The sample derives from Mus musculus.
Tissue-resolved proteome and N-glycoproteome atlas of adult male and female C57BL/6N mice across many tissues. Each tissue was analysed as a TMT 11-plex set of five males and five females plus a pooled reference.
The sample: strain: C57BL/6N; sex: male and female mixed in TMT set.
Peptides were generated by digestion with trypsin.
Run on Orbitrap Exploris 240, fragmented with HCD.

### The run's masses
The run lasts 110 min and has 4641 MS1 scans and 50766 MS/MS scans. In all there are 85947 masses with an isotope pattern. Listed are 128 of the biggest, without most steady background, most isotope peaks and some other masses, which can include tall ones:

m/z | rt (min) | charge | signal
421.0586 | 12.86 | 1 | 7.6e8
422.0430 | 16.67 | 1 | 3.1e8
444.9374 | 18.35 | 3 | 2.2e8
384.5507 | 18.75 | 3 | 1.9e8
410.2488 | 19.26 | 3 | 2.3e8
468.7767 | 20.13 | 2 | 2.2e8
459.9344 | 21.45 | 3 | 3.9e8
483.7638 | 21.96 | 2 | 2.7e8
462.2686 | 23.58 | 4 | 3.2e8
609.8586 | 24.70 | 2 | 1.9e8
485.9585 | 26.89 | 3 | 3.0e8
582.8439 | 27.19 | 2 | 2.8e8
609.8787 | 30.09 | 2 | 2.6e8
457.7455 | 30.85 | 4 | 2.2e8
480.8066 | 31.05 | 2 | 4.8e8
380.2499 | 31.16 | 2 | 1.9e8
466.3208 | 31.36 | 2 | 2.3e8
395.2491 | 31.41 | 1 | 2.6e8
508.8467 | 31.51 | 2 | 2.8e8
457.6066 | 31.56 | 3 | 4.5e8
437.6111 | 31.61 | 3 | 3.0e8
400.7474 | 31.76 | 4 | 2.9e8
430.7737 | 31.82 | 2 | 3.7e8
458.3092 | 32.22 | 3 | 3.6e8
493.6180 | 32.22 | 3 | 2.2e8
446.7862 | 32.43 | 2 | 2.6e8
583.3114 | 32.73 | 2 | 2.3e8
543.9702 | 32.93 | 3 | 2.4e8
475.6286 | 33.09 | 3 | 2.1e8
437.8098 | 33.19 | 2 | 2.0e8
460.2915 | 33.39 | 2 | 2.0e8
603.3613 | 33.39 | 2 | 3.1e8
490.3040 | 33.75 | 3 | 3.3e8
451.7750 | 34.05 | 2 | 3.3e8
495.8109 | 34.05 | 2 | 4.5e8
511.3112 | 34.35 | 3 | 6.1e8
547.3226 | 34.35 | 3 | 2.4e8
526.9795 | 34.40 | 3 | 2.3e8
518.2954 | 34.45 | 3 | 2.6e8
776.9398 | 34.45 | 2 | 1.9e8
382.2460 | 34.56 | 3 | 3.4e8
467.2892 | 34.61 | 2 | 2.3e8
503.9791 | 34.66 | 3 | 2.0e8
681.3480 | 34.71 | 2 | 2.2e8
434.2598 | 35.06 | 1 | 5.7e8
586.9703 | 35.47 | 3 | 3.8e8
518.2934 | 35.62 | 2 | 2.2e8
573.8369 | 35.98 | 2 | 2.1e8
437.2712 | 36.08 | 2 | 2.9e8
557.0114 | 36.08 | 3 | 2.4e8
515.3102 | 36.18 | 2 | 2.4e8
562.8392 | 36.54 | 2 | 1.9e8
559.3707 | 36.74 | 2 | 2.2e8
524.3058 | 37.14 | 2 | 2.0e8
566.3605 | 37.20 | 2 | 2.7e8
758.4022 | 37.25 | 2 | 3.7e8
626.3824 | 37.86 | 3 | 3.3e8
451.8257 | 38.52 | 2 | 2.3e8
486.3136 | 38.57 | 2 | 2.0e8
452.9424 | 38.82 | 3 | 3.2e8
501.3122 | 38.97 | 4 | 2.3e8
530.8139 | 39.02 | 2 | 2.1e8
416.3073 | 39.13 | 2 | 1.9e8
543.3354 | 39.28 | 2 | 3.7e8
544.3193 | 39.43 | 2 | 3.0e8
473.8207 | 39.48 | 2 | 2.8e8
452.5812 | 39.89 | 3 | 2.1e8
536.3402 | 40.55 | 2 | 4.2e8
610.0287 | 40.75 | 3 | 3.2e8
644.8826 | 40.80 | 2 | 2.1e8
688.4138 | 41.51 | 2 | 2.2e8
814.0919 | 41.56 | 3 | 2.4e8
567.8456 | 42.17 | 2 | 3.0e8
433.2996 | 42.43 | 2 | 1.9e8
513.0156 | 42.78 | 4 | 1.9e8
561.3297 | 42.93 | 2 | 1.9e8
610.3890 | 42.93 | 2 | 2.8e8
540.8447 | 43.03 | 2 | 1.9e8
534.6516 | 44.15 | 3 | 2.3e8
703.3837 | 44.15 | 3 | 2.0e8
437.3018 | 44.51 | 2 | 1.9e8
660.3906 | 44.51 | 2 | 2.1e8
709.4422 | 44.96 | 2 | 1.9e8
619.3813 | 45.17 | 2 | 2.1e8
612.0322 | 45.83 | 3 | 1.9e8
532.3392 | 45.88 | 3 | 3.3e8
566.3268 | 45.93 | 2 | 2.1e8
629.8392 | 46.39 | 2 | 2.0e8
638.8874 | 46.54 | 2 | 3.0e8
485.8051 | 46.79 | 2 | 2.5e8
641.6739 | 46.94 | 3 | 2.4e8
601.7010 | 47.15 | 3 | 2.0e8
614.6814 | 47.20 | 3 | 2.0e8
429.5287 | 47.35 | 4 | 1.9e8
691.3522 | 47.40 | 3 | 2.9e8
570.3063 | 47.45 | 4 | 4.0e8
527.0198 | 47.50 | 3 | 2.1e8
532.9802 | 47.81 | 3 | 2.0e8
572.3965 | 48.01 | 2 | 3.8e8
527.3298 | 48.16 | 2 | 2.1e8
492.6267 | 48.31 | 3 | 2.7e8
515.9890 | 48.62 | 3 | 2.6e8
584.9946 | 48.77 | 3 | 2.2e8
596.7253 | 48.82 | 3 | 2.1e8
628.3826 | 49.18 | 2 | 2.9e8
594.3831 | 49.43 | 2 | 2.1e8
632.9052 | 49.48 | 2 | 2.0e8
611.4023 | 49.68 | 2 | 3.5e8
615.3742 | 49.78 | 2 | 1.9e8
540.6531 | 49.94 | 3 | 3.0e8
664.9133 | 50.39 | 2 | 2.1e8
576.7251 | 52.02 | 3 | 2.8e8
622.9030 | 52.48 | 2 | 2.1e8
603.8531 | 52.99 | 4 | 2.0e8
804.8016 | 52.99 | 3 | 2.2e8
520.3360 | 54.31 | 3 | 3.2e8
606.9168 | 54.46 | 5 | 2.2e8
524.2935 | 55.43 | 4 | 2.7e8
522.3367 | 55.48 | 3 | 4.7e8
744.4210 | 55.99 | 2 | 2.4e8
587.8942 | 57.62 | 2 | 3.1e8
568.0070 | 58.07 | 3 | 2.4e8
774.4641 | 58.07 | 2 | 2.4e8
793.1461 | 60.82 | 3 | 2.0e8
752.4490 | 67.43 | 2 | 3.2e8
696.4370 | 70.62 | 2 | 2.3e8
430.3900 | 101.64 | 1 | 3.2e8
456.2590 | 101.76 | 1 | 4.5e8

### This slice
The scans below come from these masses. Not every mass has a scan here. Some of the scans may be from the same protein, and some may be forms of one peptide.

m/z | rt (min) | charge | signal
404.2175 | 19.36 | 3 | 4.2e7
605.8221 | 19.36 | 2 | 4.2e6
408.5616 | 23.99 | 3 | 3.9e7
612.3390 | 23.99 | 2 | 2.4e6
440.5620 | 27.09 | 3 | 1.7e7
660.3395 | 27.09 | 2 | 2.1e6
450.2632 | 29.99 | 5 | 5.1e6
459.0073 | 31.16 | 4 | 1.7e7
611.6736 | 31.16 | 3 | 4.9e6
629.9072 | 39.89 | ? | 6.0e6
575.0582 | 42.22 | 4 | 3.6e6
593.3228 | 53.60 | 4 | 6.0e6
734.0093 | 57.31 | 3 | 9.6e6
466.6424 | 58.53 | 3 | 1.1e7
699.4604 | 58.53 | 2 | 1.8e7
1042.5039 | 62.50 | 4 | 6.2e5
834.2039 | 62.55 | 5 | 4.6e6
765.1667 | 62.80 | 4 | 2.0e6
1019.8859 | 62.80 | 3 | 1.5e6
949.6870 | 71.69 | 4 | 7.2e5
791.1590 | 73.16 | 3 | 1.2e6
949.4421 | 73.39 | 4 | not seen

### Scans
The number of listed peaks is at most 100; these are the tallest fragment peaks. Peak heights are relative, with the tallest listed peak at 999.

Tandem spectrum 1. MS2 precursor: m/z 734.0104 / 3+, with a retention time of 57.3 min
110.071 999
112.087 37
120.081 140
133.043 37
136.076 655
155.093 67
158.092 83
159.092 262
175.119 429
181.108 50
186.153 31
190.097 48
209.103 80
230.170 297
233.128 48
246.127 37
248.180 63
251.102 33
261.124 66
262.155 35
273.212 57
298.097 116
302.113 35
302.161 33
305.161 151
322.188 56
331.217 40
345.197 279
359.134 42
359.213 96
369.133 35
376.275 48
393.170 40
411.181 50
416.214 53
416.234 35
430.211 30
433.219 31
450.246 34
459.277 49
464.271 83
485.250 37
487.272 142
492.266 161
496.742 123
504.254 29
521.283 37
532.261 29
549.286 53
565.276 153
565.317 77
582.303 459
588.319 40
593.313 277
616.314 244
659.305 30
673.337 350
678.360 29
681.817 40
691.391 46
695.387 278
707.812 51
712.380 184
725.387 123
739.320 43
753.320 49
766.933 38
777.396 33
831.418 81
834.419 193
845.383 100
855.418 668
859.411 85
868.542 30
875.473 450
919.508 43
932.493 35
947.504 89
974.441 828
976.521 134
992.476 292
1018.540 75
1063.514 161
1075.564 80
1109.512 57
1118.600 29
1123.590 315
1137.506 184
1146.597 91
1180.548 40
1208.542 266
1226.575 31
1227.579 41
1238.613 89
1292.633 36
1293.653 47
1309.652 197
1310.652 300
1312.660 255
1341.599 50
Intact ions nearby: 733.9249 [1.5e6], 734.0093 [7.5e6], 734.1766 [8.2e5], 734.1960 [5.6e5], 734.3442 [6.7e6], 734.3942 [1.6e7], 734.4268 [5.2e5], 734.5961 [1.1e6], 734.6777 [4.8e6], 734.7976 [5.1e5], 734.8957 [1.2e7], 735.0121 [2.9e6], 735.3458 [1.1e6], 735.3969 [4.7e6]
Shortlist:
- [TMT6plex]-EGAEGWDYAHC[Carbamidomethyl]LPYFR (0.99)
Protein: Choline dehydrogenase, mitochondrial (Chdh, Q8BJ64)
Ions assigned:
- y1, 175.119
- y2, 322.188
- y3, 485.250
- y4, 582.303
- y5, 695.387
- y6, 855.418
- y7, 992.476
- y7^2, 496.742
- y8, 1063.514
- y8^2, 532.261
- y9, 1226.575
- y10, 1341.599
- b1, 359.213
- b2, 416.234
- b3, 487.272
- b4, 616.314
- b5, 673.337
- b6, 859.411
- b7, 974.441
- b8, 1137.506
- b9, 1208.542
- b11^2, 753.320
- y1-17, 158.092
- y2-17, 305.161
- y4-17, 565.276
- y5-17, 678.360
- a1, 331.217
- a3, 459.277
- a4, 588.319
- a6, 831.418
- a8, 1109.512
- a9, 1180.548
- internal AH-28, 181.108
- internal AH, 209.103
- internal PY-28, 233.128
- internal PY, 261.124
- internal HC[Carbamidomethyl], 298.097
- internal WD, 302.113
- internal GWD, 359.134
- internal AHC[Carbamidomethyl], 369.133
- internal HC[Carbamidomethyl]L, 411.181
- imm. H, 110.071
- imm. R-17, 112.087
- imm. F, 120.081
- imm. C(cam), 133.043
- imm. Y, 136.076
- imm. W, 159.092
- intact tag, 230.170
- y9 isotope, 1227.579
Probably mixed in: [TMT6plex]-DFTPSGIAGAFR/2 at m/z 734.39, with y4 450.246, b2 492.266, y5 521.283, b3 593.313, y7 691.391, b5 777.396, b6 834.419, y9 875.473, b7 947.504, y10 976.521, b8 1018.540, b9 1075.564, y11 1123.590, b10 1146.597

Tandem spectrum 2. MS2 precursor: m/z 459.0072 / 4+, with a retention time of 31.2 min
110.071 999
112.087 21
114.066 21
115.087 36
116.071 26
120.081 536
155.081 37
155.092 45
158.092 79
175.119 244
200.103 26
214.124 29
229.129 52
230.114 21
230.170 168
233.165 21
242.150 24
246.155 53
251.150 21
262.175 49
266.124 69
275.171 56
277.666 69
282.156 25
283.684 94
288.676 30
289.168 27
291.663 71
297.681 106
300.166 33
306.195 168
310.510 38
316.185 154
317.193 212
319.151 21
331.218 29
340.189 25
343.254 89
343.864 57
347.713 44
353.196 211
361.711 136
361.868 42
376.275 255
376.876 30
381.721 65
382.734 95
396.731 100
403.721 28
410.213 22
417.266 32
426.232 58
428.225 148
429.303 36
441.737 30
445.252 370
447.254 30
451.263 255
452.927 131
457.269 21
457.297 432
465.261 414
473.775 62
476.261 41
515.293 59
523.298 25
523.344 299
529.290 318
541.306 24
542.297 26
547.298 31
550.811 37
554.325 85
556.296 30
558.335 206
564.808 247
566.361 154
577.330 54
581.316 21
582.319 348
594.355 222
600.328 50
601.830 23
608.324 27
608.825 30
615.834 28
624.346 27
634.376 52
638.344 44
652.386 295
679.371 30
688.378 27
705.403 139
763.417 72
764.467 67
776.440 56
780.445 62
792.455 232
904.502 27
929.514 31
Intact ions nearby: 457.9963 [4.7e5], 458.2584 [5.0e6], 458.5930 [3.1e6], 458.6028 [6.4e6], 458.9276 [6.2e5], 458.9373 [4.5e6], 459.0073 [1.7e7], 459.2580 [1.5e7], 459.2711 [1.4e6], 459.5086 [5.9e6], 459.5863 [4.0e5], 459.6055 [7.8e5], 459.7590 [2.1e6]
Shortlist:
- [TMT6plex]-TNHPLHQAFLQAAR (0.99)
Protein: Choline dehydrogenase, mitochondrial (Chdh, Q8BJ64)
Ions assigned:
- y1, 175.119
- y2, 246.155
- y3, 317.193
- y4, 445.252
- y5, 558.335
- y6, 705.403
- y7, 776.440
- y8, 904.502
- b1, 331.218
- b3, 582.319
- b3^2, 291.663
- b4, 679.371
- b4^2, 340.189
- b5, 792.455
- b5^2, 396.731
- b6, 929.514
- b6^2, 465.261
- b6^3, 310.510
- b7^2, 529.290
- b7^3, 353.196
- b8^2, 564.808
- b8^3, 376.876
- b9^2, 638.344
- y1-17, 158.092
- y2-17, 229.129
- y3-17, 300.166
- y4-17, 428.225
- y5-17, 541.306
- y6-17, 688.378
- b8-17^2, 556.296
- a2, 417.266
- a3, 554.325
- internal QA, 200.103
- internal LQ, 242.150
- internal LH, 251.150
- internal HQ, 266.124
- internal PLHQ, 476.261
- internal PLHQA, 547.298
- imm. H, 110.071
- imm. R-17, 112.087
- imm. F, 120.081
- intact tag, 230.170

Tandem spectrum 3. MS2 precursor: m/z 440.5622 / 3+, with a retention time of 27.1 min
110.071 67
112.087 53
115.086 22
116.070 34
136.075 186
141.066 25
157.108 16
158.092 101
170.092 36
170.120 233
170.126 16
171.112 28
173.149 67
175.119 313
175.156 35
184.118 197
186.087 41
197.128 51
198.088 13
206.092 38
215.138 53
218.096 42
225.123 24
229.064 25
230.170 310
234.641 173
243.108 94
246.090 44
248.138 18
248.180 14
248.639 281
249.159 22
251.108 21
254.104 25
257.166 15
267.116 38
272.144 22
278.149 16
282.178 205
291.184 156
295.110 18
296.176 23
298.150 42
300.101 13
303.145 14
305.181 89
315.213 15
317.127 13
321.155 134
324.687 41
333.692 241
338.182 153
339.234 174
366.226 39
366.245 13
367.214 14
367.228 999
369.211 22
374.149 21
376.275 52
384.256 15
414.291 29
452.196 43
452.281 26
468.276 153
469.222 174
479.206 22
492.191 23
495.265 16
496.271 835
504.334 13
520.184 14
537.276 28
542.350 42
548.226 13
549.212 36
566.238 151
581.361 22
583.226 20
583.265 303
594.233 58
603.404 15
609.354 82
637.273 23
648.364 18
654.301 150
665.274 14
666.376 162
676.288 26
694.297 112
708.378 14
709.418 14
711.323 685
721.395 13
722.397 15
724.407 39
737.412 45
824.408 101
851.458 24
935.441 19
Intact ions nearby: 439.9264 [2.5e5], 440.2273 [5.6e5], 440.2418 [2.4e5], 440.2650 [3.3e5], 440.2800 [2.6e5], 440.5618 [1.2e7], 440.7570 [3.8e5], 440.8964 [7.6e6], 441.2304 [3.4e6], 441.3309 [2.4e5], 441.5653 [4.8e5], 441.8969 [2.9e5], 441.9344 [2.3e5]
Shortlist:
- [TMT6plex]-HELGANMYR (0.99)
Protein: Choline dehydrogenase, mitochondrial (Chdh, Q8BJ64)
Ions assigned:
- y1, 175.119
- y2, 338.182
- y3, 469.222
- y4, 583.265
- y5, 654.301
- y6, 711.323
- y7, 824.408
- b1, 367.228
- b1^2, 184.118
- b2, 496.271
- b2^2, 248.639
- b3, 609.354
- b3^2, 305.181
- b4, 666.376
- b4^2, 333.692
- b5, 737.412
- b5^2, 369.211
- b6, 851.458
- y1-18, 157.108
- y1-17, 158.092
- y2-17, 321.155
- y3-17, 452.196
- y4-17, 566.238
- y5-17, 637.273
- y6-17, 694.297
- y8-18, 935.441
- b3-18^2, 296.176
- b4-18, 648.364
- b4-18^2, 324.687
- a1, 339.234
- a2, 468.276
- a3, 581.361
- a5, 709.418
- internal LG, 171.112
- internal AN, 186.087
- internal NM-28, 218.096
- internal GAN, 243.108
- internal NM, 246.090
- internal MY-28, 267.116
- internal MY, 295.110
- internal ANM, 317.127
- internal GANM, 374.149
- imm. H, 110.071
- imm. R-17, 112.087
- imm. Y, 136.075
- intact tag, 230.170

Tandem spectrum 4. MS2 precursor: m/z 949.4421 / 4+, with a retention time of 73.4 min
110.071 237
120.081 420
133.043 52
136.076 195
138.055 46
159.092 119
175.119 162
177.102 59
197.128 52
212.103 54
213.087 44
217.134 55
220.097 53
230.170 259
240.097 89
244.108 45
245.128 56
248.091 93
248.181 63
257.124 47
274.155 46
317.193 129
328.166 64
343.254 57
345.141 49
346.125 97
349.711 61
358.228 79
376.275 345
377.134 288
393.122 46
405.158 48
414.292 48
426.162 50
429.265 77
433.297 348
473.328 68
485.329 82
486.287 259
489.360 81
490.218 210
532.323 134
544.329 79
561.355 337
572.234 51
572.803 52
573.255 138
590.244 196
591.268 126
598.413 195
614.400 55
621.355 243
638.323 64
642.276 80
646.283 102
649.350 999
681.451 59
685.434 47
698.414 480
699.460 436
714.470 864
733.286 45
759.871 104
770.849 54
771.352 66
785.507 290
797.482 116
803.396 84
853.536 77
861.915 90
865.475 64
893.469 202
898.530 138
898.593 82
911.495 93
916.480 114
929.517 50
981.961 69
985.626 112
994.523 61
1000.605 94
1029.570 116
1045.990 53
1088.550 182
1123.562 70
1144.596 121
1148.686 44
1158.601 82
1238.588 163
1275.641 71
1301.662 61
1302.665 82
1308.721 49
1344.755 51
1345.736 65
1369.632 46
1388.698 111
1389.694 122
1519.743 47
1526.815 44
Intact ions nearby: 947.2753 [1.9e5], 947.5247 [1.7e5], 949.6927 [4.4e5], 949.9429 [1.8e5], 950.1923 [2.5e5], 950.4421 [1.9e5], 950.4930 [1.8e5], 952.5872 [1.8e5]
Shortlist:
- [TMT6plex]-QAGYPFTEDMNGFQQEGFGWMDMTVHQGK[TMT6plex] (0.99)
Protein: Choline dehydrogenase, mitochondrial (Chdh, Q8BJ64)
Ions assigned:
- y1, 376.275
- y2, 433.297
- y3, 561.355
- y4, 698.414
- y4^2, 349.711
- y5, 797.482
- y6, 898.530
- y7, 1029.570
- y8, 1144.596
- y8^2, 572.803
- y9, 1275.641
- y9^2, 638.323
- y11^2, 759.871
- y13^2, 861.915
- b1, 358.228
- b2, 429.265
- b3, 486.287
- b4, 649.350
- b6, 893.469
- b7, 994.523
- b8, 1123.562
- b9, 1238.588
- b10, 1369.632
- y3-17, 544.329
- y15-17^2, 981.961
- y16-17^2, 1045.990
- a4, 621.355
- a6, 865.475
- internal PF-28, 217.134
- internal GW, 244.108
- internal PF, 245.128
- internal QQ, 257.124
- internal TED, 346.125
- internal PFTED, 590.244
- imm. H, 110.071
- imm. F, 120.081
- imm. Y, 136.076
- imm. W, 159.092
- intact tag, 230.170

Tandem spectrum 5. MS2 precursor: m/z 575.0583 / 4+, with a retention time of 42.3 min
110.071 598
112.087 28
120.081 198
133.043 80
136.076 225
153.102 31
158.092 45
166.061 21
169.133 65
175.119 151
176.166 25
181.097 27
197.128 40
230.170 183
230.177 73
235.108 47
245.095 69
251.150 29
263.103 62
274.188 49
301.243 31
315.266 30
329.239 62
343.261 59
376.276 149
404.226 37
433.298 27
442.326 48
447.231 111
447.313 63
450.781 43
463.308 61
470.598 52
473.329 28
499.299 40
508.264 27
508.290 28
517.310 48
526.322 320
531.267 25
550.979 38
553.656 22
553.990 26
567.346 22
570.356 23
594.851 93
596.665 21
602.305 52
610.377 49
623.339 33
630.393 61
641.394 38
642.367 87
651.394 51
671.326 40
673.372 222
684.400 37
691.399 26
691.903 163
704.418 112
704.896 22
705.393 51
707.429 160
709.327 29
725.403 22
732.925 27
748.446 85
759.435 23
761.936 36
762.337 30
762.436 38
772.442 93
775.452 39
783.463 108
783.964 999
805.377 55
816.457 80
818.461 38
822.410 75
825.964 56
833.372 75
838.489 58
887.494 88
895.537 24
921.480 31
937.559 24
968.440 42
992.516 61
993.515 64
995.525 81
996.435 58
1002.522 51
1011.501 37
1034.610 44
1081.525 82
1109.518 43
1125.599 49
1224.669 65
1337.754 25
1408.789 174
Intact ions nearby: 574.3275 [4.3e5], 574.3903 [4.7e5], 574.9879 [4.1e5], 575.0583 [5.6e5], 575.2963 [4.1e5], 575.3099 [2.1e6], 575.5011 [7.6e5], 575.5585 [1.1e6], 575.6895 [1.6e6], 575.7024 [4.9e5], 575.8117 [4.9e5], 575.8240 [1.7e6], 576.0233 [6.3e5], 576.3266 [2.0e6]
Shortlist:
- RWSTAC[Carbamidomethyl]AYLHPVLSRPNLR (0.99)
Protein: Choline dehydrogenase, mitochondrial (Chdh, Q8BJ64)
Ions assigned:
- y1, 175.119
- y4, 499.299
- y9^2, 526.322
- y10^2, 594.851
- y11^2, 651.394
- y12^2, 732.925
- y16^3, 623.339
- b4, 531.267
- b5, 602.305
- b6, 762.337
- b7, 833.372
- b8, 996.435
- b9, 1109.518
- y1-17, 158.092
- y6-17, 725.403
- y7-17, 838.489
- y8-17, 937.559
- y9-17, 1034.610
- y13-18^2, 759.435
- a7, 805.377
- a8, 968.440
- a9, 1081.525
- imm. H, 110.071
- imm. R-17, 112.087
- imm. C(cam), 133.043
- imm. Y, 136.076

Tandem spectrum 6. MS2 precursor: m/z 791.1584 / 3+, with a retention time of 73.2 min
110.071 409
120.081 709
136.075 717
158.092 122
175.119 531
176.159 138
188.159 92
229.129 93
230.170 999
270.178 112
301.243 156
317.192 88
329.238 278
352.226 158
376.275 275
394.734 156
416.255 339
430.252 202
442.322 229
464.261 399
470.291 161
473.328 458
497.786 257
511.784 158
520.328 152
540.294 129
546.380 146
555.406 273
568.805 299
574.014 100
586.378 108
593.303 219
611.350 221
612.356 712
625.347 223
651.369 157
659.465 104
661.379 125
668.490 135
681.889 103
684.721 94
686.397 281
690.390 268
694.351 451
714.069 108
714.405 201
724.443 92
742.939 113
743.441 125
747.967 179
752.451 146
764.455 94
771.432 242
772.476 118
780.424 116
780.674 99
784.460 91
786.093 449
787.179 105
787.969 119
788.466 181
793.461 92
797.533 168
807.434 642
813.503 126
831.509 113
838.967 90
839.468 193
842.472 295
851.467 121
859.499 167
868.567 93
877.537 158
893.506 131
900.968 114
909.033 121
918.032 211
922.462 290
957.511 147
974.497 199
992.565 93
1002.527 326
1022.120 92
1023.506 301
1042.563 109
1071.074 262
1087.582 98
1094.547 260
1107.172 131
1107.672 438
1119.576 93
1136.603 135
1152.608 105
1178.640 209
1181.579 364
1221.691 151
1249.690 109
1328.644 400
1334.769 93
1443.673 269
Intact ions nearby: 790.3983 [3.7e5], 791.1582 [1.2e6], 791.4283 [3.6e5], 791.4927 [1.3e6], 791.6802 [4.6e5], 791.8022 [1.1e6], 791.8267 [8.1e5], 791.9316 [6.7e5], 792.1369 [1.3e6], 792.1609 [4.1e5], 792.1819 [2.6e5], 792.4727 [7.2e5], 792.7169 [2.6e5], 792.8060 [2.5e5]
Shortlist:
- [TMT6plex]-VLLLEAGPK[TMT6plex]DLLMGSK[TMT6plex] (0.90)
Protein: Choline dehydrogenase, mitochondrial (Chdh, Q8BJ64)
Ions assigned:
- y1, 376.275
- y3, 520.328
- y4, 651.369
- y5, 764.455
- y6, 877.537
- y7, 992.565
- y10^2, 752.451
- y11^2, 787.969
- y13^2, 909.033
- y15^2, 1022.120
- b1, 329.238
- b2, 442.322
- b3, 555.406
- b4, 668.490
- b5, 797.533
- b6, 868.567
- b10^2, 747.967
- y10-18^2, 743.441
- a1, 301.243
- intact tag, 230.170
Probably mixed in: [TMT6plex]-RTPFGAYGGLLK[TMT6plex]DFSATDLTEFAAR/4 at m/z 791.43, with y1 175.119, y3 317.192, y4 464.261, y5 593.303, y6 694.351, b5 788.466, y7 807.434, b6 859.499, y8 922.462, y9 1023.506, y10 1094.547, b9 1136.603, y11 1181.579, b10 1249.690, y12 1328.644, y13 1443.673

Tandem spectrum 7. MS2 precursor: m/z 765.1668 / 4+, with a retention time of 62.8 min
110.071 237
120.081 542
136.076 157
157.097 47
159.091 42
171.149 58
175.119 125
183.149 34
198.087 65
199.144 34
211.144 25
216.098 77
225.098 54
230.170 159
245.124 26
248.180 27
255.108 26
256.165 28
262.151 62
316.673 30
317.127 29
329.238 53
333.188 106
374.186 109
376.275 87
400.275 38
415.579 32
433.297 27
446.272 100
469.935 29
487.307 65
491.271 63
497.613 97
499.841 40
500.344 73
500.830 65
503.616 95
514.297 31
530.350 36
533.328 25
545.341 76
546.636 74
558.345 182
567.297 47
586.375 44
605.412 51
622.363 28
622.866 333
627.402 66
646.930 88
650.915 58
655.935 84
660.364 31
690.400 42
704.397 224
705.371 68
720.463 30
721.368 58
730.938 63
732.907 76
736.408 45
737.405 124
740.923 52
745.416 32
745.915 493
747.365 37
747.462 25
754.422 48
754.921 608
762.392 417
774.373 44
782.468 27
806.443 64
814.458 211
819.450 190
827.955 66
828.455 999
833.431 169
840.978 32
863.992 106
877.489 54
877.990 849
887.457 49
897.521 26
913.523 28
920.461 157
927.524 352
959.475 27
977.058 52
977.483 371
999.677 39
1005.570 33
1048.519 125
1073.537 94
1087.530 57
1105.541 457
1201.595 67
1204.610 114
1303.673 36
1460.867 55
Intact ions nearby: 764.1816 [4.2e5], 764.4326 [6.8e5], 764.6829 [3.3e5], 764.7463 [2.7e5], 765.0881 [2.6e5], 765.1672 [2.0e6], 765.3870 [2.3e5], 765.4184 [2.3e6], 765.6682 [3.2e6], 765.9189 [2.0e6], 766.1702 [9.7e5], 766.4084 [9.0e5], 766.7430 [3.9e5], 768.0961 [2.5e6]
Shortlist:
- [TMT6plex]-VASVGK[TMT6plex]DEYTFVVVGAGSAGC[Carbamidomethyl]VLASR (0.99)
Protein: Choline dehydrogenase, mitochondrial (Chdh, Q8BJ64)
Ions assigned:
- y1, 175.119
- y2, 262.151
- y3, 333.188
- y4, 446.272
- y5, 545.341
- y6, 705.371
- y7, 762.392
- y8, 833.431
- y9, 920.461
- y10, 977.483
- y11, 1048.519
- y12, 1105.541
- y13, 1204.610
- y14, 1303.673
- b1, 329.238
- b2, 400.275
- b3, 487.307
- b4, 586.375
- b6^2, 500.830
- b7^2, 558.345
- b8^2, 622.866
- b9^2, 704.397
- b10^2, 754.921
- b11^2, 828.455
- b12^2, 877.990
- b13^2, 927.524
- b14^2, 977.058
- b15^2, 1005.570
- y2-17, 245.124
- y10-18, 959.475
- y12-18, 1087.530
- b10-18^2, 745.915
- b11-18^2, 819.450
- internal VG, 157.097
- internal VV-28, 171.149
- internal AGS-18, 198.087
- internal VV, 199.144
- internal AGS, 216.098
- internal VVG, 256.165
- internal GC[Carbamidomethyl]V, 317.127
- imm. F, 120.081
- imm. Y, 136.076
- intact tag, 230.170

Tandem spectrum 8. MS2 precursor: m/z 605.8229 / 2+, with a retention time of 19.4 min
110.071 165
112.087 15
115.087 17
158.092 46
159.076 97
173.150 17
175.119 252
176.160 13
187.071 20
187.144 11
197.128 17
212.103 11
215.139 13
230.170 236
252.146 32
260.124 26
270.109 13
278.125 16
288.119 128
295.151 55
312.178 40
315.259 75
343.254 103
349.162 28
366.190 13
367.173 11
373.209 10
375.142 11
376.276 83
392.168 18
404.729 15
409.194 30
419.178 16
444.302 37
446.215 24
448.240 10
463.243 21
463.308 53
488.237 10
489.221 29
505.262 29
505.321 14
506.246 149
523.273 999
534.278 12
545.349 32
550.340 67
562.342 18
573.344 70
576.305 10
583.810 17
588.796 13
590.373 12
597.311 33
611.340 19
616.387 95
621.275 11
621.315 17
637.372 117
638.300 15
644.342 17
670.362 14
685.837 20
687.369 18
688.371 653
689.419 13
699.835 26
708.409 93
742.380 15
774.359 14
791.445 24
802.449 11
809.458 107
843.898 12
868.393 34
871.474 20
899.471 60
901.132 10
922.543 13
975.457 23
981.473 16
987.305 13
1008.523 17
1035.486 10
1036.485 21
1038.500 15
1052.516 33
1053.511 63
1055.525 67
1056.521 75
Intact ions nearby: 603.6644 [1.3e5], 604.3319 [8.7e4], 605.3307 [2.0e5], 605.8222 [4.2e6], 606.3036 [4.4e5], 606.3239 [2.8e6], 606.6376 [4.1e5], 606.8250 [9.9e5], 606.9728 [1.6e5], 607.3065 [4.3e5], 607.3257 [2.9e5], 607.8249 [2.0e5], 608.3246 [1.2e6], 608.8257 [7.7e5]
Shortlist:
- [TMT6plex]-LTEDPNHR (0.99)
Protein: Choline dehydrogenase, mitochondrial (Chdh, Q8BJ64)
Ions assigned:
- y1, 175.119
- y2, 312.178
- y4, 523.273
- y5, 638.300
- y7, 868.393
- b1, 343.254
- b2, 444.302
- b3, 573.344
- b4, 688.371
- b6, 899.471
- y1-17, 158.092
- y2-17, 295.151
- y3-17, 409.194
- y4-18, 505.262
- y4-17, 506.246
- y5-17, 621.275
- b4-18, 670.362
- a1, 315.259
- a3, 545.349
- a6, 871.474
- prec-17^2, 597.311
- internal PN, 212.103
- internal PNH, 349.162
- imm. H, 110.071
- imm. R-17, 112.087
- intact tag, 230.170

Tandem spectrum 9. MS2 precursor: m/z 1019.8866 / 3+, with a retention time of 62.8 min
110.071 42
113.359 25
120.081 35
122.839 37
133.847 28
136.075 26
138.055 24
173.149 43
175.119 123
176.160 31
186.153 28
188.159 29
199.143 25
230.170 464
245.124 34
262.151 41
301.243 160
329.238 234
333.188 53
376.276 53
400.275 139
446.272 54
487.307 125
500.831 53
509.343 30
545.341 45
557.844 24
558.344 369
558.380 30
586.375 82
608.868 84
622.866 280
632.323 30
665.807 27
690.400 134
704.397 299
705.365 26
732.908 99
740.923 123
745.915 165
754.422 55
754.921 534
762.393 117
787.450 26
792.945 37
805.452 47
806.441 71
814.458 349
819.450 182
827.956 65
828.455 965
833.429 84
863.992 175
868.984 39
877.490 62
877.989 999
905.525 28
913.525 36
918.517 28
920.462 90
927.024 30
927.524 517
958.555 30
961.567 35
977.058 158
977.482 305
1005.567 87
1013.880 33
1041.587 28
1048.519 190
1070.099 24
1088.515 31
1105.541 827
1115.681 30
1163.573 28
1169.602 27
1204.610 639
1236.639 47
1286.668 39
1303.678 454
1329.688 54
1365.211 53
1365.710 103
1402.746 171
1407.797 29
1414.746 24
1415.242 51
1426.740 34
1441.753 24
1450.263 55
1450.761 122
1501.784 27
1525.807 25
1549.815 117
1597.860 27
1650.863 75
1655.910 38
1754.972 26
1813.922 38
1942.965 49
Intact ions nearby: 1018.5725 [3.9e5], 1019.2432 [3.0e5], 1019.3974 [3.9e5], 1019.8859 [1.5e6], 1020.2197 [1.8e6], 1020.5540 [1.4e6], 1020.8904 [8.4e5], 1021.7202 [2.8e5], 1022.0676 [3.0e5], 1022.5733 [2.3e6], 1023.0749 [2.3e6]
The same neutral mass as scan 7, in a different charge state and at about the same time. Recurring here: scan 7's y7, y8, y9, y10, y11, y12, y13 and y14.
Shortlist:
- [TMT6plex]-VASVGK[TMT6plex]DEYTFVVVGAGSAGC[Carbamidomethyl]VLASR (0.99)
Protein: Choline dehydrogenase, mitochondrial (Chdh, Q8BJ64)
Ions assigned:
- y1, 175.119
- y2, 262.151
- y3, 333.188
- y4, 446.272
- y5, 545.341
- y6, 705.365
- y7, 762.393
- y8, 833.429
- y9, 920.462
- y10, 977.482
- y11, 1048.519
- y12, 1105.541
- y13, 1204.610
- y14, 1303.678
- y15, 1402.746
- y16, 1549.815
- y17, 1650.863
- y18, 1813.922
- y19, 1942.965
- y22^2, 1236.639
- y24^2, 1329.688
- y25^2, 1365.211
- b1, 329.238
- b2, 400.275
- b3, 487.307
- b4, 586.375
- b6^2, 500.831
- b7, 1115.681
- b7^2, 558.344
- b8^2, 622.866
- b9, 1407.797
- b9^2, 704.397
- b10^2, 754.921
- b11, 1655.910
- b11^2, 828.455
- b12, 1754.972
- b12^2, 877.989
- b13^2, 927.524
- b14^2, 977.058
- b15^2, 1005.567
- y2-17, 245.124
- y12-17, 1088.515
- b10-18^2, 745.915
- b11-18^2, 819.450
- b12-18^2, 868.984
- b13-18^2, 918.517
- a1, 301.243
- a4, 558.380
- prec-18^3, 1013.880
- internal VV, 199.143
- imm. F, 120.081
- imm. Y, 136.075
- intact tag, 230.170
- y25^2 isotope, 1365.710

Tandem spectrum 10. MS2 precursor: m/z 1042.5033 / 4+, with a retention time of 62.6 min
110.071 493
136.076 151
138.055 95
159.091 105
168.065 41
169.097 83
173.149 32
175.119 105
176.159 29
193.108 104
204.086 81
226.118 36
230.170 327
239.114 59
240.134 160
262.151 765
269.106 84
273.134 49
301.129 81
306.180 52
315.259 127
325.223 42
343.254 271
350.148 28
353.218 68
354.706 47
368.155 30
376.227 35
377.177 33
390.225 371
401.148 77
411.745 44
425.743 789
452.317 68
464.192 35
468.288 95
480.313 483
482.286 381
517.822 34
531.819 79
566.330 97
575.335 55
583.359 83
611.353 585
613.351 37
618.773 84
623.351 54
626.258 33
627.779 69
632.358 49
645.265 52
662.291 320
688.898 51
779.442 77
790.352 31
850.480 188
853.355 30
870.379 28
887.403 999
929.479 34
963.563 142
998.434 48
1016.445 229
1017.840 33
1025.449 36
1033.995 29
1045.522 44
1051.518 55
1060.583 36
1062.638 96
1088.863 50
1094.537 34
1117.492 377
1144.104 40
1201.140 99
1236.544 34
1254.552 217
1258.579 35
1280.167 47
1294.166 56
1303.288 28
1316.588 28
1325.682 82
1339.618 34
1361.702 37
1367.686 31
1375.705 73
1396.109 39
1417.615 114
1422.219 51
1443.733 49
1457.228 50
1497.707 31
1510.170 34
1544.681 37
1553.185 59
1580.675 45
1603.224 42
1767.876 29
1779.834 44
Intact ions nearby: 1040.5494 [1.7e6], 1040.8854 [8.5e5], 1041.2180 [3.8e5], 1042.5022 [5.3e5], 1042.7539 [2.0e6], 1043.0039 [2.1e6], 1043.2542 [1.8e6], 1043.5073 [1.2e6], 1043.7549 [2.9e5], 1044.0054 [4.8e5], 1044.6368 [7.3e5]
Shortlist:
- [TMT6plex]-IHMPAALVSNLC[Carbamidomethyl]DDK[TMT6plex]YNWYYHTEPQPGMDSR (0.99)
Protein: Choline dehydrogenase, mitochondrial (Chdh, Q8BJ64)
Ions assigned:
- y1, 175.119
- y2, 262.151
- y3, 377.177
- y6, 662.291
- y7, 790.352
- y8, 887.403
- y9, 1016.445
- y10, 1117.492
- y11, 1254.552
- y11^2, 627.779
- y12, 1417.615
- y13, 1580.675
- y18^2, 1258.579
- y20^2, 1396.109
- y23^2, 1553.185
- b1, 343.254
- b2, 480.313
- b3, 611.353
- b3^2, 306.180
- b4^2, 354.706
- b5, 779.442
- b5^2, 390.225
- b6, 850.480
- b6^2, 425.743
- b7, 963.563
- b7^2, 482.286
- b8, 1062.638
- b8^2, 531.819
- b9^2, 575.335
- b10^2, 632.358
- b11^2, 688.898
- b16^2, 1144.104
- b18^2, 1294.166
- b19^2, 1375.705
- b20^2, 1457.228
- y6-17, 645.265
- y8-17, 870.379
- y9-18, 998.434
- y11-18, 1236.544
- y11-18^2, 618.773
- y23-17^2, 1544.681
- b9-18^2, 566.330
- b10-18^2, 623.351
- a1, 315.259
- a2, 452.317
- a3, 583.359
- internal PA, 169.097
- internal PQ, 226.118
- internal HT, 239.114
- internal PAA, 240.134
- internal HM, 269.106
- internal NW-28, 273.134
- internal NW, 301.129
- internal WY, 350.148
- internal PAAL, 353.218
- internal HTE, 368.155
- internal PGMD, 401.148
- internal YNW, 464.192
- internal PQPGMD, 626.258
- imm. H, 110.071
- imm. Y, 136.076
- imm. W, 159.091
- intact tag, 230.170

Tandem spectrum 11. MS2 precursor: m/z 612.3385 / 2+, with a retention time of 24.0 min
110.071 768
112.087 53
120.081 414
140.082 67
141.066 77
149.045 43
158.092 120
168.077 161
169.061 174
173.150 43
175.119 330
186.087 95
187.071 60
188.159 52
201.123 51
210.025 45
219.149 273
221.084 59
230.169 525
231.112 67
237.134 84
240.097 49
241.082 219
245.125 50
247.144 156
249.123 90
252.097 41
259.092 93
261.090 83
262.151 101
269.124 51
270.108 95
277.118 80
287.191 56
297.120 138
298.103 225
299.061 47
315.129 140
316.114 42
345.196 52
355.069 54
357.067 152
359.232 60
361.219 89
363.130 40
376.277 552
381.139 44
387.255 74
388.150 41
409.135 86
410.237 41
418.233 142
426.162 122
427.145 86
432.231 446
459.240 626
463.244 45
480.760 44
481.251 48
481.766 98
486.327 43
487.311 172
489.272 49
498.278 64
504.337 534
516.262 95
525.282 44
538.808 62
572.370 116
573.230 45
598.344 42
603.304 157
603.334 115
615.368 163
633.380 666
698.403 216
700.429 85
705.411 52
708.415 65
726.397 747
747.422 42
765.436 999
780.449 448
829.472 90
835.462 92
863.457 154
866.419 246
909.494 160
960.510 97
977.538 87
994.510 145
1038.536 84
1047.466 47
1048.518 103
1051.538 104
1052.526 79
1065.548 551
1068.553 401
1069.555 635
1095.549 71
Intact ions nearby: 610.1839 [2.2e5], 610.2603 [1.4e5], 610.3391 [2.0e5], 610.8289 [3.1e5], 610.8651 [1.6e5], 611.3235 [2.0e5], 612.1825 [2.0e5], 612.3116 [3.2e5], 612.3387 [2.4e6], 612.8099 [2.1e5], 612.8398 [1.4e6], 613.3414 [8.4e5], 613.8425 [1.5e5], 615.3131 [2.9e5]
Shortlist:
- [TMT6plex]-GGDGPLHVSR (0.99)
Protein: Choline dehydrogenase, mitochondrial (Chdh, Q8BJ64)
Ions assigned:
- y1, 175.119
- y2, 262.151
- y3, 361.219
- y4, 498.278
- y6, 708.415
- y7, 765.436
- b1, 287.191
- b3, 459.240
- b4, 516.262
- b6, 726.397
- b7, 863.457
- b7^2, 432.231
- b8^2, 481.766
- b9^2, 525.282
- y1-17, 158.092
- y2-17, 245.125
- y4-17, 481.251
- y7-18, 747.422
- a6, 698.403
- a7, 835.462
- prec-18^2, 603.334
- internal DGP, 270.108
- imm. H, 110.071
- imm. R-17, 112.087
- intact tag, 230.169

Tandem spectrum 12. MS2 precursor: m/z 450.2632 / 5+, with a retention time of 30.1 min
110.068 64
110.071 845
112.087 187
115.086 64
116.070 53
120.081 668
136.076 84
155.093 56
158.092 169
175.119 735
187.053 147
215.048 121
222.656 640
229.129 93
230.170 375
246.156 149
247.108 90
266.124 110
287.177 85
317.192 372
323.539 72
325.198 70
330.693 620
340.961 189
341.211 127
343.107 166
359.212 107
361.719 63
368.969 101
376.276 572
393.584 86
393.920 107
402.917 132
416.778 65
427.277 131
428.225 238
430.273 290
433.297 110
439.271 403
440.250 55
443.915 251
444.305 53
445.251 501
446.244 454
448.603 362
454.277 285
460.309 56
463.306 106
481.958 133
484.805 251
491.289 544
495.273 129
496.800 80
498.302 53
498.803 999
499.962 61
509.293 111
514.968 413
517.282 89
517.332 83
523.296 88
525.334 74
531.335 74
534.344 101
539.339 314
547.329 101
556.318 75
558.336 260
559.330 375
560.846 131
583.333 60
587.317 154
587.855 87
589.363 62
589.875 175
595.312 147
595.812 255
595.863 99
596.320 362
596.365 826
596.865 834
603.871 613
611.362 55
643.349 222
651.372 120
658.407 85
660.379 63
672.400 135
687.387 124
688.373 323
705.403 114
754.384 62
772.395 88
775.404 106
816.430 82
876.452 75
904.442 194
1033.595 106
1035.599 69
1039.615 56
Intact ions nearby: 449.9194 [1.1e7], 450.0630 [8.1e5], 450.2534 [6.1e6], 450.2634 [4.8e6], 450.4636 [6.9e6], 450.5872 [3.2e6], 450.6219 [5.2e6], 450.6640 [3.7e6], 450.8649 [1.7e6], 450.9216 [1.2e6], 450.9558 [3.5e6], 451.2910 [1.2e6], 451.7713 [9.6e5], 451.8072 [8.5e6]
Relative to scan 2, the neutral mass is about 414.28 Da heavier. The peaks in common include that scan's y1, y2, y3, y4, y5 and y6. Shifted by that mass, divided by the ion's charge: scan 2's b3^2 to 498.803 (b5^2 here), b4^2 to 547.329 (b6^2 here), b5^2 to 603.871 (b7^2 here), b6^2 to 672.400 (b8^2 here), b6^3 to 448.603 (b8^3 here).
Shortlist:
- [TMT6plex]-GK[TMT6plex]TNHPLHQAFLQAAR (0.99)
Protein: Choline dehydrogenase, mitochondrial (Chdh, Q8BJ64)
Ions assigned:
- y1, 175.119
- y2, 246.156
- y3, 317.192
- y4, 445.251
- y5, 558.336
- y6, 705.403
- b4^2, 430.273
- b5^2, 498.803
- b6^2, 547.329
- b7^2, 603.871
- b7^3, 402.917
- b8^2, 672.400
- b8^3, 448.603
- b9^3, 491.289
- b10^3, 514.968
- y1-17, 158.092
- y2-17, 229.129
- y4-17, 428.225
- y6-17, 688.373
- imm. H, 110.071
- imm. R-17, 112.087
- imm. F, 120.081
- intact tag, 230.170
Probably mixed in: [TMT6plex]-ESIESEIRR/3 at m/z 449.92, with y3 444.305, b2 446.244, b3 559.330, y5 660.379, b5 775.404, b6 904.442

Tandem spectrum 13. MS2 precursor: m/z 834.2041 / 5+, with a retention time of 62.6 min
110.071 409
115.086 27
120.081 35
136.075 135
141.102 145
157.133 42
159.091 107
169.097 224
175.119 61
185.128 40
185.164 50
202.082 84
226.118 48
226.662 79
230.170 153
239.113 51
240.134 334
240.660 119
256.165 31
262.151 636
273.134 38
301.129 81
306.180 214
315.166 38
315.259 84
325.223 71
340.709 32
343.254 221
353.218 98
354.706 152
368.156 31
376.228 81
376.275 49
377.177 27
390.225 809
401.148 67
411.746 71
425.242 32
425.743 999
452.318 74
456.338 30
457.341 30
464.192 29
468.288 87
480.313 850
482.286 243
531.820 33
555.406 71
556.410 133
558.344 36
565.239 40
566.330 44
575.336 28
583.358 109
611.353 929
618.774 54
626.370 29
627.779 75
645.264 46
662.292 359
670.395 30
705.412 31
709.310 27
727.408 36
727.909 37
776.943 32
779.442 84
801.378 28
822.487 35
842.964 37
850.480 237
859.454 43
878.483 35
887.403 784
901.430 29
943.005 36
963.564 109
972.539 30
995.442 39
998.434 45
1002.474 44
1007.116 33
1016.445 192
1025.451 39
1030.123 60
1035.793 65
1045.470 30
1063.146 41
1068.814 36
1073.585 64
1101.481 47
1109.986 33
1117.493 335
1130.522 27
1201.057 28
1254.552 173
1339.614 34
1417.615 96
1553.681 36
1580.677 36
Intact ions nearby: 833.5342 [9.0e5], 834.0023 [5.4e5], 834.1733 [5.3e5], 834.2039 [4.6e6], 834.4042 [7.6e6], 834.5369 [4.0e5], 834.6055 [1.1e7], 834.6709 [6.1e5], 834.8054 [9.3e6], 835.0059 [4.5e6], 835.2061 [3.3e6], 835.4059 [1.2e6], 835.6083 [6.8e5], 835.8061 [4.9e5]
The same neutral mass as scan 10, in a different charge state and at about the same time. Recurring here: that scan's y6, y8, y9, y10, y11, y11^2, y12 and y13.
Shortlist:
- [TMT6plex]-IHMPAALVSNLC[Carbamidomethyl]DDK[TMT6plex]YNWYYHTEPQPGMDSR (0.99)
Protein: Choline dehydrogenase, mitochondrial (Chdh, Q8BJ64)
Ions assigned:
- y1, 175.119
- y2, 262.151
- y3, 377.177
- y5, 565.239
- y6, 662.292
- y8, 887.403
- y9, 1016.445
- y10, 1117.493
- y11, 1254.552
- y11^2, 627.779
- y12, 1417.615
- y12^2, 709.310
- y13, 1580.677
- y17^2, 1201.057
- y23^3, 1035.793
- y24^3, 1068.814
- b1, 343.254
- b2, 480.313
- b2^2, 240.660
- b3, 611.353
- b3^2, 306.180
- b4^2, 354.706
- b5, 779.442
- b5^2, 390.225
- b6, 850.480
- b6^2, 425.743
- b7, 963.564
- b7^2, 482.286
- b8^2, 531.820
- b9^2, 575.336
- y6-17, 645.264
- y9-18, 998.434
- y11-18^2, 618.774
- b9-18^2, 566.330
- a1, 315.259
- a2, 452.318
- a3, 583.358
- a6, 822.487
- internal PA-28, 141.102
- internal AL-28, 157.133
- internal PA, 169.097
- internal AL, 185.128
- internal SN, 202.082
- internal PQ, 226.118
- internal HT, 239.113
- internal PAA, 240.134
- internal AAL, 256.165
- internal NW-28, 273.134
- internal NW, 301.129
- internal SNL, 315.166
- internal PAAL, 353.218
- internal HTE, 368.156
- internal PGMD, 401.148
- internal YNW, 464.192
- imm. H, 110.071
- imm. Y, 136.075
- imm. W, 159.091
- intact tag, 230.170

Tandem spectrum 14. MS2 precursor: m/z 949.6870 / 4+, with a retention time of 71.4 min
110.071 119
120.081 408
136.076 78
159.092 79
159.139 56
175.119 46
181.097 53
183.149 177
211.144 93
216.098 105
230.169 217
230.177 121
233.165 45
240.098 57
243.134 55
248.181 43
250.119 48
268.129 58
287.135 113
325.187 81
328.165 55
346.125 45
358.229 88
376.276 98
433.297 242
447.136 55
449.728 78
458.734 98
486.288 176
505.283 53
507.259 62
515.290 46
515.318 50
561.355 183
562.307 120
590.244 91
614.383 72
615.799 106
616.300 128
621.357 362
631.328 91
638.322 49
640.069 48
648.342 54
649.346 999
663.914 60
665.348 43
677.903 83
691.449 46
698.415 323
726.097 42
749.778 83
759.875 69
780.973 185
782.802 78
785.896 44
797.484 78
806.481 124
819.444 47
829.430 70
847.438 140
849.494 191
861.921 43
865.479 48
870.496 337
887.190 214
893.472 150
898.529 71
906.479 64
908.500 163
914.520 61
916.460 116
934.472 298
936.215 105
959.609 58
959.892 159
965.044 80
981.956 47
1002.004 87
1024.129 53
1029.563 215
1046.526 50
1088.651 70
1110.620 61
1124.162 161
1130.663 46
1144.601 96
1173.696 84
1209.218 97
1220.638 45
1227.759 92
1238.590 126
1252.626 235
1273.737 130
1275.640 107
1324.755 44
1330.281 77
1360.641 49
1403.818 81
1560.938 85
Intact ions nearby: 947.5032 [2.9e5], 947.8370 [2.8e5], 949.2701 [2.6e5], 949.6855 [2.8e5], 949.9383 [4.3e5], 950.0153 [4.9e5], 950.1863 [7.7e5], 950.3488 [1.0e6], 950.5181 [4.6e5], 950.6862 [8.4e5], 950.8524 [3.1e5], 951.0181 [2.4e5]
Relative to scan 4, this peptide measures about 0.98 Da heavier. Shared peaks include that scan's y5, y6, y7, y8, y9, y9^2, y11^2 and y13^2.
Shortlist:
- [TMT6plex]-QAGYPFTEDMN[Deamidated]GFQQEGFGWMDMTVHQGK[TMT6plex] (0.80)
Protein: Choline dehydrogenase, mitochondrial (Chdh, Q8BJ64), if the peptide is right
Ions assigned:
- y1, 376.276
- y2, 433.297
- y3, 561.355
- y4, 698.415
- y5, 797.484
- y6, 898.529
- y7, 1029.563
- y7^2, 515.290
- y8, 1144.601
- y9, 1275.640
- y9^2, 638.322
- y11^2, 759.875
- y13^2, 861.921
- b1, 358.229
- b3, 486.288
- b4, 649.346
- b6, 893.472
- b9, 1238.590
- y15-17^2, 981.956
- a4, 621.357
- a6, 865.479
- internal TED, 346.125
- internal PFTED, 590.244
- imm. H, 110.071
- imm. F, 120.081
- imm. Y, 136.076
- imm. W, 159.092
- intact tag, 230.169

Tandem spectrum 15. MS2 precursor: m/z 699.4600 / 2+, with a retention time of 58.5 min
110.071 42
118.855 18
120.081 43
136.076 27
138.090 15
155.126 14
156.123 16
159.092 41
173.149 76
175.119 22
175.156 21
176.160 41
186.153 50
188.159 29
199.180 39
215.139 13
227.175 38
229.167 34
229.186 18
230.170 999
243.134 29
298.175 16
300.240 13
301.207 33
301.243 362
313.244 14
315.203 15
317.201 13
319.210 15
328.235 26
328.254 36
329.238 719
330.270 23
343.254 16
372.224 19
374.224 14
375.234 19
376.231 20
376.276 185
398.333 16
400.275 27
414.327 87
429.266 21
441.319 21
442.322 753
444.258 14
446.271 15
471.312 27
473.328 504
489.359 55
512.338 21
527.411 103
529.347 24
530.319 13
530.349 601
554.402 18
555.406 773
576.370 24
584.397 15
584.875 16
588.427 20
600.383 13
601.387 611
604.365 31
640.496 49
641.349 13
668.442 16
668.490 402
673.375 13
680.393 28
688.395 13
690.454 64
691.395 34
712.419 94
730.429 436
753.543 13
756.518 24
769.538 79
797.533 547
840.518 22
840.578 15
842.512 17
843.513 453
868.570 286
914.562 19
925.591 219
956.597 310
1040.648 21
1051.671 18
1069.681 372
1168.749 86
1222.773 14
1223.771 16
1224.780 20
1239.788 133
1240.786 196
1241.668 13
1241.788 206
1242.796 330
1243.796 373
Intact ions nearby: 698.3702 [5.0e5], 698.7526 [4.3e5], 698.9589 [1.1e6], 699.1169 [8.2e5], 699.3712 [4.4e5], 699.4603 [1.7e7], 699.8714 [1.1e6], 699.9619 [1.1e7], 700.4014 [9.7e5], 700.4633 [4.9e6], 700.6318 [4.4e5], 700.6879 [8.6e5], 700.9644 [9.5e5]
Against scan 6, the neutral mass is about 973.55 Da lighter. Recurring here: that scan's b1, b2, b3, b4, b5, b6 and y1.
Shortlist:
- [TMT6plex]-VLLLEAGPK[TMT6plex] (0.99)
Protein: Choline dehydrogenase, mitochondrial (Chdh, Q8BJ64)
Ions assigned:
- y1, 376.276
- y2, 473.328
- y3, 530.349
- y4, 601.387
- y5, 730.429
- y6, 843.513
- y7, 956.597
- y8, 1069.681
- b1, 329.238
- b2, 442.322
- b3, 555.406
- b4, 668.490
- b5, 797.533
- b6, 868.570
- b7, 925.591
- y3-18, 512.338
- y5-18, 712.419
- y8-18, 1051.671
- a1, 301.243
- a2, 414.327
- a3, 527.411
- a4, 640.496
- a5, 769.538
- a6, 840.578
- prec-18^2, 690.454
- internal LL-28, 199.180
- internal LE-28, 215.139
- internal LL, 227.175
- internal LE, 243.134
- intact tag, 230.170

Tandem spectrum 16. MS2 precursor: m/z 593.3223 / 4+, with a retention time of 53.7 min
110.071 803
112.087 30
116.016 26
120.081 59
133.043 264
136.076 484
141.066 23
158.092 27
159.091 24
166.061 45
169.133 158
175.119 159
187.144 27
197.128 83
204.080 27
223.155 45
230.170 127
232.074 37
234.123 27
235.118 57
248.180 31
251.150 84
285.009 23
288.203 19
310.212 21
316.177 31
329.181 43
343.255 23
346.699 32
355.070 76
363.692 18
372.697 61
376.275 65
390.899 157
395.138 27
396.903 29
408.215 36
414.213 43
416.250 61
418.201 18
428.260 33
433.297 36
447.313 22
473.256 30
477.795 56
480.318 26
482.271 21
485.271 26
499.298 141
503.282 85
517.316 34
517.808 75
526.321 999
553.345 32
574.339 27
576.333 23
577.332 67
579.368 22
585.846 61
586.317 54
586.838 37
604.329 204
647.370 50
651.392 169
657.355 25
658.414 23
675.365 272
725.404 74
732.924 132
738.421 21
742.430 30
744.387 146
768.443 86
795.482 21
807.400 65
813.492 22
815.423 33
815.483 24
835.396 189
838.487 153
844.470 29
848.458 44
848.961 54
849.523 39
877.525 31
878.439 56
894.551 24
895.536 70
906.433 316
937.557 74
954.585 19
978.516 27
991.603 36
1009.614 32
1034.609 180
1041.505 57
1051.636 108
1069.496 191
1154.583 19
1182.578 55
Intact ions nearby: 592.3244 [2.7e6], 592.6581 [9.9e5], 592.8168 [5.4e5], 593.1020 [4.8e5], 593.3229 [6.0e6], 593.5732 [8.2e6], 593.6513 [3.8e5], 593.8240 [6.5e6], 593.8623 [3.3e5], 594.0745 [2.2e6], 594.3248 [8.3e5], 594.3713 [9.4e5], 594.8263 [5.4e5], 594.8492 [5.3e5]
Relative to scan 5, this peptide measures about 73.06 Da heavier. The peaks in common include that scan's y1, y4, y9^2, y11^2 and y12^2. Moved by the same mass: scan 5's b4 to 604.329 (b3 here), b5 to 675.365 (b4 here), b6 to 835.396 (b5 here), b7 to 906.433 (b6 here), b8 to 1069.496 (b7 here).
Shortlist:
- [TMT6plex]-WSTAC[Carbamidomethyl]AYLHPVLSRPNLR (0.99)
Protein: Choline dehydrogenase, mitochondrial (Chdh, Q8BJ64)
Ions assigned:
- y1, 175.119
- y2, 288.203
- y4, 499.298
- y6, 742.430
- y7^2, 428.260
- y8, 954.585
- y8^2, 477.795
- y9, 1051.636
- y9^2, 526.321
- y10^3, 396.903
- y11^2, 651.392
- y12^2, 732.924
- y13^2, 768.443
- y14^2, 848.458
- b1, 416.250
- b2, 503.282
- b3, 604.329
- b4, 675.365
- b5, 835.396
- b6, 906.433
- b7, 1069.496
- b8, 1182.578
- y1-17, 158.092
- y4-17, 482.271
- y6-17, 725.404
- y7-17, 838.487
- y8-17, 937.557
- y9-17, 1034.609
- y9-18^2, 517.316
- y9-17^2, 517.808
- y10-18^2, 585.846
- b2-18, 485.271
- b3-18, 586.317
- b4-18, 657.355
- a3, 576.333
- a4, 647.370
- a5, 807.400
- a6, 878.439
- a7, 1041.505
- a8, 1154.583
- internal PV-28, 169.133
- internal PV, 197.128
- internal AC[Carbamidomethyl]-28, 204.080
- internal LH-28, 223.155
- internal AC[Carbamidomethyl], 232.074
- internal HP, 235.118
- internal LH, 251.150
- internal PVL, 310.212
- internal C[Carbamidomethyl]AY, 395.138
- internal YLH, 414.213
- internal PVLSR, 553.345
- imm. H, 110.071
- imm. R-17, 112.087
- imm. C(cam), 133.043
- imm. Y, 136.076
- imm. W, 159.091
- intact tag, 230.170
- y14^2 isotope, 848.961

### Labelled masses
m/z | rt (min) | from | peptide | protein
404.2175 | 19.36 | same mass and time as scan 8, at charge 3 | [TMT6plex]-LTEDPNHR | Chdh
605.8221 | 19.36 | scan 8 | [TMT6plex]-LTEDPNHR | Chdh
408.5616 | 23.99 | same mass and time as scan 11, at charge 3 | [TMT6plex]-GGDGPLHVSR | Chdh
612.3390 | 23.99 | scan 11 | [TMT6plex]-GGDGPLHVSR | Chdh
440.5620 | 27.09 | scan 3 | [TMT6plex]-HELGANMYR | Chdh
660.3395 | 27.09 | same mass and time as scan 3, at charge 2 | [TMT6plex]-HELGANMYR | Chdh
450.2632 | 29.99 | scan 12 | [TMT6plex]-GK[TMT6plex]TNHPLHQAFLQAAR | Chdh
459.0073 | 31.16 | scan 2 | [TMT6plex]-TNHPLHQAFLQAAR | Chdh
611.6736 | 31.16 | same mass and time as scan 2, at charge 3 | [TMT6plex]-TNHPLHQAFLQAAR | Chdh
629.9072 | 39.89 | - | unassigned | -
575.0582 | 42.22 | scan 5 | RWSTAC[Carbamidomethyl]AYLHPVLSRPNLR | Chdh
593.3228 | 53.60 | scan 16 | [TMT6plex]-WSTAC[Carbamidomethyl]AYLHPVLSRPNLR | Chdh
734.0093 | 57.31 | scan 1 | [TMT6plex]-EGAEGWDYAHC[Carbamidomethyl]LPYFR | Chdh
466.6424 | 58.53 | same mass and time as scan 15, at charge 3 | [TMT6plex]-VLLLEAGPK[TMT6plex] | Chdh
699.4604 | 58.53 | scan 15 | [TMT6plex]-VLLLEAGPK[TMT6plex] | Chdh
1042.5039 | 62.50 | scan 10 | [TMT6plex]-IHMPAALVSNLC[Carbamidomethyl]DDK[TMT6plex]YNWYYHTEPQPGMDSR | Chdh
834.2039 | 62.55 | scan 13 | [TMT6plex]-IHMPAALVSNLC[Carbamidomethyl]DDK[TMT6plex]YNWYYHTEPQPGMDSR | Chdh
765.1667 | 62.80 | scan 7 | [TMT6plex]-VASVGK[TMT6plex]DEYTFVVVGAGSAGC[Carbamidomethyl]VLASR | Chdh
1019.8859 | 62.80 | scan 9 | [TMT6plex]-VASVGK[TMT6plex]DEYTFVVVGAGSAGC[Carbamidomethyl]VLASR | Chdh
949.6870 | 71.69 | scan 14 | [TMT6plex]-QAGYPFTEDMN[Deamidated]GFQQEGFGWMDMTVHQGK[TMT6plex] (uncertain) | Chdh, if the peptide is right
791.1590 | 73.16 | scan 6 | [TMT6plex]-VLLLEAGPK[TMT6plex]DLLMGSK[TMT6plex] | Chdh
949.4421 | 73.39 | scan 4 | [TMT6plex]-QAGYPFTEDMNGFQQEGFGWMDMTVHQGK[TMT6plex] | Chdh

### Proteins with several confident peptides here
- Scans 1, 2, 3, 4, 5, 6, 7, 8, 9, 10, 11, 12, 13, 15 and 16: 13 peptides of Choline dehydrogenase, mitochondrial (Chdh, Q8BJ64). These scans cover residues 35-84, 90-120, 155-170 and 175-257 of its 596 residues. Scan 14 may belong here too.